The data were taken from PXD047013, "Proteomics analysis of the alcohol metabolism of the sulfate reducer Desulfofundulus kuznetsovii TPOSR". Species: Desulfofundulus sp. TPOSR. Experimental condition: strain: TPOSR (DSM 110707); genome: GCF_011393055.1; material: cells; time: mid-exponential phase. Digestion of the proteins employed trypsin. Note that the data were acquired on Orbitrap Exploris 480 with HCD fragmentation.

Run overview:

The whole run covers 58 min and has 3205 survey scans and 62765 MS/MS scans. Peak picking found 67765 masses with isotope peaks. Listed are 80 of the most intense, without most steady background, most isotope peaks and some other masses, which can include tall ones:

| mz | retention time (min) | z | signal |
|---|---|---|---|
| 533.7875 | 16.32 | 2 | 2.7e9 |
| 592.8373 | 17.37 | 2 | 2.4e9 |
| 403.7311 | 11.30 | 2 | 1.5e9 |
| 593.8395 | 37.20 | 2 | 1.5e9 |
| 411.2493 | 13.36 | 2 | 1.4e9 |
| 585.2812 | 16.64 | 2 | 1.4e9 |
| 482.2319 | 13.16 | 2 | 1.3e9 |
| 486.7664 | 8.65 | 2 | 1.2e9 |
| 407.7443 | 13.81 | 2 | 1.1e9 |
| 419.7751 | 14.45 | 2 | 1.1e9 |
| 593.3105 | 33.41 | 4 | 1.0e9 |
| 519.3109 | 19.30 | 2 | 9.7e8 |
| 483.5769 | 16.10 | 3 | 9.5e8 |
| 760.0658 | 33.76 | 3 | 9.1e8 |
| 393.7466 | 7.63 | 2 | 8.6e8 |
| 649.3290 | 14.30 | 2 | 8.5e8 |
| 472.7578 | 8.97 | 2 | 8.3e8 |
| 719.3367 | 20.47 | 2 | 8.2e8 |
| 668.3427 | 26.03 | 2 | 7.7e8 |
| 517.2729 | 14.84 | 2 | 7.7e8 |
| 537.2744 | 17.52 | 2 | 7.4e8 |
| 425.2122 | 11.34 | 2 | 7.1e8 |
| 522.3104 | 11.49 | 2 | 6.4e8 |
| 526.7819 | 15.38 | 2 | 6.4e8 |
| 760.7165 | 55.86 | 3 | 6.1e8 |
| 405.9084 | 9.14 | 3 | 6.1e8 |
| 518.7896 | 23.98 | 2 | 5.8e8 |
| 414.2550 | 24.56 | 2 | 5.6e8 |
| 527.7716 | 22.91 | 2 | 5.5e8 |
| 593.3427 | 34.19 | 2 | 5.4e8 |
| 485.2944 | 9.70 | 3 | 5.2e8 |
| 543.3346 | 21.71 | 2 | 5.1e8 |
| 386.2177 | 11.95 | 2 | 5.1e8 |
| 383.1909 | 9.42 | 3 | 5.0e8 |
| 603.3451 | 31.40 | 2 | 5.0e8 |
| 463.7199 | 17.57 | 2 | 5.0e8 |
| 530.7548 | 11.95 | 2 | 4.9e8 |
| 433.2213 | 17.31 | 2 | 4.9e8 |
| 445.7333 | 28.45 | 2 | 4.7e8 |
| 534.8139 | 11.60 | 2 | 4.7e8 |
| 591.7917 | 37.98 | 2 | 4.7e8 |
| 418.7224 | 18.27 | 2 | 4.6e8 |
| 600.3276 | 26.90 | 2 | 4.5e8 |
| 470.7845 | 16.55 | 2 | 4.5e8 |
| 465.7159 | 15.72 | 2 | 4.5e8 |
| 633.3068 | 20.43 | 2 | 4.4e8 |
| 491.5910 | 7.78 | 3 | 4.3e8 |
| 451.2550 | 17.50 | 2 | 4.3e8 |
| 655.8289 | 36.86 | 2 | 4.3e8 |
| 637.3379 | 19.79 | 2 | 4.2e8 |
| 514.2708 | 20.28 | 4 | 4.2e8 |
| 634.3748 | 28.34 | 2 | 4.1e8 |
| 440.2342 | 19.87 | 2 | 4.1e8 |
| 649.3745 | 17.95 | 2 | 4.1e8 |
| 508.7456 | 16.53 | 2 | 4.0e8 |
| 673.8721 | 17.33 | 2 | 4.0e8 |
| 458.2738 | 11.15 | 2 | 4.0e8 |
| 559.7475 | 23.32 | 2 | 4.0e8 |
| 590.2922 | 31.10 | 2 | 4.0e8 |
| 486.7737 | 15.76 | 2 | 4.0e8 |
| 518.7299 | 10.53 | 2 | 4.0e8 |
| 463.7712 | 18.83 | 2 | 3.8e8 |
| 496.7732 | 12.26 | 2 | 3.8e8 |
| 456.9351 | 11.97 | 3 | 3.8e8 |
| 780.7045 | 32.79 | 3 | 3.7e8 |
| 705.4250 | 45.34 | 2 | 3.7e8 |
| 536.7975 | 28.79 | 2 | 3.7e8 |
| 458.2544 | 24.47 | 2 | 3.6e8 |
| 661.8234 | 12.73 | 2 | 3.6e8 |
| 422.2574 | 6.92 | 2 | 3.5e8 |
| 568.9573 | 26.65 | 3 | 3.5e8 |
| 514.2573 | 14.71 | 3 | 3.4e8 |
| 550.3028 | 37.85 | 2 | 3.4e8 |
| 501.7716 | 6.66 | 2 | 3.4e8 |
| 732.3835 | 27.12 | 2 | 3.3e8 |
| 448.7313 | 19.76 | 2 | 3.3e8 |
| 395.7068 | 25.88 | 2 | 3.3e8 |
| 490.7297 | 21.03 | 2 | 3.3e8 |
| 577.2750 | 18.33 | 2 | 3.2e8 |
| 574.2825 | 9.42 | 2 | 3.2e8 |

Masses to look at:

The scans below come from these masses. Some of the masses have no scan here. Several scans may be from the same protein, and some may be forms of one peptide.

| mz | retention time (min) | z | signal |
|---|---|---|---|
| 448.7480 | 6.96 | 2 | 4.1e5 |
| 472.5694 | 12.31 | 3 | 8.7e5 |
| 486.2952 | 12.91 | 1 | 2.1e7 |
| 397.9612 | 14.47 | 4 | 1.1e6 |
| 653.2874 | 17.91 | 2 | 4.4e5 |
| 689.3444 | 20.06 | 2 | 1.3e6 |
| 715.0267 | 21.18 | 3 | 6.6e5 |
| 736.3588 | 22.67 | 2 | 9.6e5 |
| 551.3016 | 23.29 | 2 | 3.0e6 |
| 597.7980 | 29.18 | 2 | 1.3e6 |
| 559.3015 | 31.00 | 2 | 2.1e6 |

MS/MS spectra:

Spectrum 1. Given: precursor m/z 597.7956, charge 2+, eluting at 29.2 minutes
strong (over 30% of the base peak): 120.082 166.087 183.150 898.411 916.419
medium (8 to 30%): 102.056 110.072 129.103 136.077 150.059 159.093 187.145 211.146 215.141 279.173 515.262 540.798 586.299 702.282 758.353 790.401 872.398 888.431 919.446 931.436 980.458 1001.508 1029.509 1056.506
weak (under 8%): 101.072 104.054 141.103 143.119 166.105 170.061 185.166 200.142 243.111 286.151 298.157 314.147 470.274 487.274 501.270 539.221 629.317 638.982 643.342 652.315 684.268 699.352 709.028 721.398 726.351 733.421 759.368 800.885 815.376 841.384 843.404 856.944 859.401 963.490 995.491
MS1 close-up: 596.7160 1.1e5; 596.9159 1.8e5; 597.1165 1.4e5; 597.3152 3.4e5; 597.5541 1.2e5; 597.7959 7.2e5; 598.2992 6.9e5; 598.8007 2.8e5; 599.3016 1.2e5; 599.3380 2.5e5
Ranking:
#1 TIYHAGDTGLF: confident
Source protein: UPF0173 metal-dependent hydrolase SAMN02745219_00930 (SAMN02745219_00930, A0A1M6DIU6, Desulfofundulus thermosubterraneus)
Peak labels:
166.087 → y(1)
279.173 → y(2)
980.458 → y(9)
215.141 → b(2)
515.262 → b(4)
586.299 → b(5)
758.353 → b(7)
859.401 → b(8)
916.419 → b(9)
1029.509 → b(10)
841.384 → b(8)-H2O
898.411 → b(9)-H2O
187.145 → a(2)
487.274 → a(4)
888.431 → a(9)
1001.508 → a(10)
110.072 → immonium H
120.082 → immonium F
136.077 → immonium Y

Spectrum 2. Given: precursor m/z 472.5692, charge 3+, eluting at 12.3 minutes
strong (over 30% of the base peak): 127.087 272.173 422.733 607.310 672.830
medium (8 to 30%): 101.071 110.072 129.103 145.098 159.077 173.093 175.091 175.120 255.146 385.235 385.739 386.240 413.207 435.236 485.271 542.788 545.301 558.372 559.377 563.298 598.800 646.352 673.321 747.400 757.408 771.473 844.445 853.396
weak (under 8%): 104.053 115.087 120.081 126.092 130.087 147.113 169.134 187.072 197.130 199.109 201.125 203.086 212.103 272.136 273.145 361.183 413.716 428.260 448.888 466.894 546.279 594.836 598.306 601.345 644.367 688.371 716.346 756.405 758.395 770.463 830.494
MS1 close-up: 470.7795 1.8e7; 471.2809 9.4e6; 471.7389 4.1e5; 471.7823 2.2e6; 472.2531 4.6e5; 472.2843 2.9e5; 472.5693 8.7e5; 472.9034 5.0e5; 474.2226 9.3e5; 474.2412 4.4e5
Ranking:
#1 AMEDRLHQPYR: confident
Source protein: Homoserine kinase (thrB, A0A1M6MCP8, Desulfofundulus thermosubterraneus)
Peak labels:
175.120 → y(1)
435.236 → y(3)
563.298 → y(4)
485.271 → y(7)++
542.788 → y(8)++
607.310 → y(9)++
672.830 → y(10)++
448.888 → y(10)+++
203.086 → b(2)
716.346 → b(6)
853.396 → b(7)
598.306 → y(9)-H2O++
598.800 → y(9)-NH3++
175.091 → a(2)
466.894 → precursor-NH3+++
101.071 → immonium Q
104.053 → immonium M
110.072 → immonium H

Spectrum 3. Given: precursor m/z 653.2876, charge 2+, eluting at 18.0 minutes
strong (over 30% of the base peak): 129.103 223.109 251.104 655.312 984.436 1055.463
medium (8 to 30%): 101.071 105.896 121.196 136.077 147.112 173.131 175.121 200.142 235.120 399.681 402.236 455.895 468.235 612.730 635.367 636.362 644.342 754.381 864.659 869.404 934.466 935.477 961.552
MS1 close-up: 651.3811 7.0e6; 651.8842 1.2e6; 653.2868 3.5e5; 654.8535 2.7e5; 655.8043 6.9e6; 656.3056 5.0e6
Ranking:
#1 SYADDVTYESR: confident
Source protein: Uncharacterized protein YPO0396 (SAMN02745219_02383, A0A1M6INZ1, Desulfofundulus thermosubterraneus)
Peak labels:
175.121 → y(1)
655.312 → y(5)
754.381 → y(6)
869.404 → y(7)
984.436 → y(8)
251.104 → b(2)
223.109 → a(2)
136.077 → immonium Y

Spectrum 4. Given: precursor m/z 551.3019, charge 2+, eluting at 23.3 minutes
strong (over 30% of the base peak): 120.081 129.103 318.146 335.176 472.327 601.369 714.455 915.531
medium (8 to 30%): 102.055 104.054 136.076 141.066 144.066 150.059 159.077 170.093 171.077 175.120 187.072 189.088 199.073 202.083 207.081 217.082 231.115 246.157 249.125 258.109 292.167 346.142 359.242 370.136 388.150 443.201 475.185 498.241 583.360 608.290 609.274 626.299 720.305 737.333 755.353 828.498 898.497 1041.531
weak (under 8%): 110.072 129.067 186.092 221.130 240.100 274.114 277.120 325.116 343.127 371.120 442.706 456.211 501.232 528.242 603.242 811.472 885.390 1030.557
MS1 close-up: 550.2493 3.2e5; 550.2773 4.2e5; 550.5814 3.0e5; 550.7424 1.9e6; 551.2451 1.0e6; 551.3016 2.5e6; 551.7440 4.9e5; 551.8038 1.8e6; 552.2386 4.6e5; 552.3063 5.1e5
Ranking:
#1 ADSNLELIAR: confident
Source protein: Homoserine kinase (thrB, A0A1M6MCP8, Desulfofundulus thermosubterraneus)
Peak labels:
175.120 → y(1)
246.157 → y(2)
359.242 → y(3)
472.327 → y(4)
601.369 → y(5)
714.455 → y(6)
828.498 → y(7)
915.531 → y(8)
1030.557 → y(9)
187.072 → b(2)
388.150 → b(4)
501.232 → b(5)
583.360 → y(5)-H2O
811.472 → y(7)-NH3
898.497 → y(8)-NH3
370.136 → b(4)-H2O
371.120 → b(4)-NH3
159.077 → a(2)
102.055 → immonium E

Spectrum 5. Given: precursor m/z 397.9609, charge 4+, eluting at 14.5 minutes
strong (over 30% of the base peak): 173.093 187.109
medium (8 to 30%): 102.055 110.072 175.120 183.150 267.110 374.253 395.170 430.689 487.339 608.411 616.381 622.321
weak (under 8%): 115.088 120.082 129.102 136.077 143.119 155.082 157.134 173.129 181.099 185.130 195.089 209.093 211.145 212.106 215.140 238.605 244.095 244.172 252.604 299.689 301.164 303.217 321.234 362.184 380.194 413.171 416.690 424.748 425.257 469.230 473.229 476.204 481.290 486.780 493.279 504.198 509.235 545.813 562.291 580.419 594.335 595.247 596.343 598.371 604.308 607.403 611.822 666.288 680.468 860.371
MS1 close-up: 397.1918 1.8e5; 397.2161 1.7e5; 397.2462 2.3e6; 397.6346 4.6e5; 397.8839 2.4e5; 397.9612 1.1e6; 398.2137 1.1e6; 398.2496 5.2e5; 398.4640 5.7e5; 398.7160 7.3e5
Ranking:
#1 GHGDHLGDAIEIAKR: confident
Source protein: UPF0173 metal-dependent hydrolase SAMN02745219_00930 (SAMN02745219_00930, A0A1M6DIU6, Desulfofundulus thermosubterraneus)
Peak labels:
175.120 → y(1)
303.217 → y(2)
374.253 → y(3)
487.339 → y(4)
244.172 → y(4)++
616.381 → y(5)
486.780 → y(9)++
195.089 → b(2)
504.198 → b(5)
252.604 → b(5)++
395.170 → b(8)++
860.371 → b(9)
430.689 → b(9)++
598.371 → y(5)-H2O
299.689 → y(5)-H2O++
476.204 → a(5)
244.095 → internal GDA
102.055 → immonium E
110.072 → immonium H

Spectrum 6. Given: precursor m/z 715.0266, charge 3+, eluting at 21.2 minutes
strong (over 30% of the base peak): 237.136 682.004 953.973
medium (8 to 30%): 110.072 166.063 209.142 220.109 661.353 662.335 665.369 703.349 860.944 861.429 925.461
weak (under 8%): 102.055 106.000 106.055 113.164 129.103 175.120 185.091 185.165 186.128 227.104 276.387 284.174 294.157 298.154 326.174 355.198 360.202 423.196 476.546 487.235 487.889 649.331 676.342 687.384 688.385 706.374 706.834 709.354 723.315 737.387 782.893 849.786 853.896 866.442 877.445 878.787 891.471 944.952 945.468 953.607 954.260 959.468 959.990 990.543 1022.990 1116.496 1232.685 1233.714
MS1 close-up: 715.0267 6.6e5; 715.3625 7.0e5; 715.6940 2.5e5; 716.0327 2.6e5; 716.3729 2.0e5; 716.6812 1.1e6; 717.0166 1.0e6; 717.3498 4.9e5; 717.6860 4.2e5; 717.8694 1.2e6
Ranking:
#1 VHGEGVQDIARDESNVVYR: confident
Source protein: Homoserine kinase (thrB, A0A1M6MCP8, Desulfofundulus thermosubterraneus)
Peak labels:
175.120 → y(1)
866.442 → y(7)
661.353 → y(11)++
782.893 → y(13)++
860.944 → y(15)++
925.461 → y(16)++
953.973 → y(17)++
682.004 → y(18)+++
237.136 → b(2)
294.157 → b(3)
423.196 → b(4)
945.468 → y(17)-NH3++
209.142 → a(2)
709.354 → precursor-NH3+++
102.055 → immonium E
110.072 → immonium H

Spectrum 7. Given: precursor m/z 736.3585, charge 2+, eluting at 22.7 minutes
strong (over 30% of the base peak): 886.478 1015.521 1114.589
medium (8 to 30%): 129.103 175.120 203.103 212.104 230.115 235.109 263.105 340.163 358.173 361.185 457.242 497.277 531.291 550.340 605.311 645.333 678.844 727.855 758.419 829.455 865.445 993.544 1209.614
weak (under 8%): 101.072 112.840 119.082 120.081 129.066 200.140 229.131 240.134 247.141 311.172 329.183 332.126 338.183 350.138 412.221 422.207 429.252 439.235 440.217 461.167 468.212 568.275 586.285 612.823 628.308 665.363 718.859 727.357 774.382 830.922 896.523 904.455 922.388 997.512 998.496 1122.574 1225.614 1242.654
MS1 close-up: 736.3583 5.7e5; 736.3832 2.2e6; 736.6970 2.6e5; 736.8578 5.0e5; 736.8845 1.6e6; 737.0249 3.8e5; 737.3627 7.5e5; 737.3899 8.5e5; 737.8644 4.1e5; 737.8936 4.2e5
Ranking:
#1 DFSEKEADIVYR: confident
Source protein: Predicted transposase YdaD (SAMN02745219_03508, A0A1M6MR81, Desulfofundulus thermosubterraneus)
Peak labels:
175.120 → y(1)
338.183 → y(2)
550.340 → y(4)
665.363 → y(5)
865.445 → y(7)
993.544 → y(8)
497.277 → y(8)++
1122.574 → y(9)
1209.614 → y(10)
605.311 → y(10)++
678.844 → y(11)++
263.105 → b(2)
350.138 → b(3)
922.388 → b(8)
332.126 → b(3)-H2O
461.167 → b(4)-H2O
235.109 → a(2)
727.357 → precursor-H2O++
727.855 → precursor-NH3++
311.172 → internal KEA-H2O
329.183 → internal KEA
120.081 → immonium F

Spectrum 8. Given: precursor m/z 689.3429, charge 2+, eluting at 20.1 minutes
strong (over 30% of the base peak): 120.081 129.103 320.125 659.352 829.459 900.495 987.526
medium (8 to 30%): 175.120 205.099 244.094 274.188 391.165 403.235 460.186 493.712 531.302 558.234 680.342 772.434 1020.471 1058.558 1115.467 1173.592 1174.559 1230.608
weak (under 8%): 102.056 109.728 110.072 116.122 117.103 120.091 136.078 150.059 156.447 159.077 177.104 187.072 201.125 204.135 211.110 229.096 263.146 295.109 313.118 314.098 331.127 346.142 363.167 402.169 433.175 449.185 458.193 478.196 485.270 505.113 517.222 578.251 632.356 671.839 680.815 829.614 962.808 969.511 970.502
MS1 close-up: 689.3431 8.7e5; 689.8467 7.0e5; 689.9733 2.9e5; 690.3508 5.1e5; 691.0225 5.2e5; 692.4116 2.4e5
Ranking:
#1 FGDASAGLQQEVR: confident
Source protein: a variant or close relative of Predicted transposase YdaD (SAMN02745219_03508, A0A1M6MR81, Desulfofundulus thermosubterraneus)
Peak labels:
175.120 → y(1)
274.188 → y(2)
403.235 → y(3)
659.352 → y(5)
772.434 → y(6)
829.459 → y(7)
900.495 → y(8)
987.526 → y(9)
1058.558 → y(10)
1173.592 → y(11)
1230.608 → y(12)
205.099 → b(2)
320.125 → b(3)
391.165 → b(4)
478.196 → b(5)
969.511 → y(9)-H2O
970.502 → y(9)-NH3
460.186 → b(5)-H2O
177.104 → a(2)
363.167 → a(4)
680.342 → precursor-H2O++
159.077 → internal AS
187.072 → internal DA
244.094 → internal GDA
331.127 → internal GDAS
102.056 → immonium E
120.081 → immonium F

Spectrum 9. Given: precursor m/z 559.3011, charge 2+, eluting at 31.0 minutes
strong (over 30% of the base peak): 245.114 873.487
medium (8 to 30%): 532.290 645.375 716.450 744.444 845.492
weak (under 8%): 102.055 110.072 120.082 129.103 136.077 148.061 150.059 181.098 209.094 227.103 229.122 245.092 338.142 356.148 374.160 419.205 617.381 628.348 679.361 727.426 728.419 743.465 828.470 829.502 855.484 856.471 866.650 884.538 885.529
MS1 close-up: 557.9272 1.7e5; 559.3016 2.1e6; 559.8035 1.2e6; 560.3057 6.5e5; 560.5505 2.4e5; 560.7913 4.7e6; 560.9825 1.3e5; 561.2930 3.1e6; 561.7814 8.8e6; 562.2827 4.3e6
Ranking:
#1 RFDLIVEPE: confident
Source protein: Uncharacterized protein YPO0396 (SAMN02745219_02383, A0A1M6INZ1, Desulfofundulus thermosubterraneus)
Peak labels:
148.061 → y(1)
245.114 → y(2)
374.160 → y(3)
419.205 → b(3)
532.290 → b(4)
645.375 → b(5)
744.444 → b(6)
873.487 → b(7)
227.103 → y(2)-H2O
356.148 → y(3)-H2O
628.348 → b(5)-NH3
855.484 → b(7)-H2O
617.381 → a(5)
716.450 → a(6)
845.492 → a(7)
229.122 → internal DL
102.055 → immonium E
120.082 → immonium F

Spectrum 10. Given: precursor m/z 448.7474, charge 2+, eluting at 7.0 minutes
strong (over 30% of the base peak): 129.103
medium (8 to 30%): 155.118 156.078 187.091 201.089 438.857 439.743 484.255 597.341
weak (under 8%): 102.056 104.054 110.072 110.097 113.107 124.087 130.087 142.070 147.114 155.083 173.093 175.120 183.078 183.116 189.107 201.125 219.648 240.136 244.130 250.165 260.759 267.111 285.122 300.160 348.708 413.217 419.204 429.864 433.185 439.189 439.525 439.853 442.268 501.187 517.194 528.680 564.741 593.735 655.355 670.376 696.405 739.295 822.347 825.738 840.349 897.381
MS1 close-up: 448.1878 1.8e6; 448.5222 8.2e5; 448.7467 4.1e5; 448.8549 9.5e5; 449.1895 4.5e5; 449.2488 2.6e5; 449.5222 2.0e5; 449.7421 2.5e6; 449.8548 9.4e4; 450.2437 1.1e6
Ranking:
#1 EAVIAKEH: confident
Source protein: Heterodisulfide reductase subunit A (SAMN02745219_00967, A0A1M6DM15, Desulfofundulus thermosubterraneus)
Peak labels:
156.078 → y(1)
285.122 → y(2)
413.217 → y(3)
484.255 → y(4)
597.341 → y(5)
696.405 → y(6)
348.708 → y(6)++
201.089 → b(2)
300.160 → b(3)
267.111 → y(2)-H2O
183.078 → b(2)-H2O
102.056 → a(1)
173.093 → a(2)
439.743 → precursor-H2O++
442.268 → internal IAKE
110.072 → immonium H

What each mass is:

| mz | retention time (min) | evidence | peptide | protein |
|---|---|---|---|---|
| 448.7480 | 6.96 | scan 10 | EAVIAKEH | Heterodisulfide reductase subunit A (A0A1M6DM15) |
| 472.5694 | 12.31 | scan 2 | AMEDRLHQPYR | thrB |
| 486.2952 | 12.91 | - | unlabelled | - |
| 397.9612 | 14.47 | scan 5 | GHGDHLGDAIEIAKR | UPF0173 metal-dependent hydrolase SAMN02745219_00930 (A0A1M6DIU6) |
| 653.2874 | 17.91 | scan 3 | SYADDVTYESR | Uncharacterized protein YPO0396 (A0A1M6INZ1) |
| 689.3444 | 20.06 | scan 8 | FGDASAGLQQEVR | a variant or close relative of Predicted transposase YdaD (A0A1M6MR81) |
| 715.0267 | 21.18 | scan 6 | VHGEGVQDIARDESNVVYR | thrB |
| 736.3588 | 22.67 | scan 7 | DFSEKEADIVYR | Predicted transposase YdaD (A0A1M6MR81) |
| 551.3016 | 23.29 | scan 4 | ADSNLELIAR | thrB |
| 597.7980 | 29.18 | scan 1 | TIYHAGDTGLF | UPF0173 metal-dependent hydrolase SAMN02745219_00930 (A0A1M6DIU6) |
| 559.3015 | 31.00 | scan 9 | RFDLIVEPE | Uncharacterized protein YPO0396 (A0A1M6INZ1) |

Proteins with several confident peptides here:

- Scans 1 and 5: 2 peptides of UPF0173 metal-dependent hydrolase SAMN02745219_00930 (SAMN02745219_00930, A0A1M6DIU6, Desulfofundulus thermosubterraneus). These scans cover residues 48-62 and 134-144 of its 227 residues.
- Scans 2, 4 and 6: 3 peptides of Homoserine kinase (thrB, A0A1M6MCP8, Desulfofundulus thermosubterraneus). These scans cover residues 43-61, 215-225 and 260-269 of its 304 residues.
- Scans 3 and 9: 2 peptides of Uncharacterized protein YPO0396 (SAMN02745219_02383, A0A1M6INZ1, Desulfofundulus thermosubterraneus). These scans cover residues 117-127 and 526-534 of its 1128 residues.
- Scans 7 and 8: 2 peptides of Predicted transposase YdaD (SAMN02745219_03508, A0A1M6MR81, Desulfofundulus thermosubterraneus) or of its close relatives.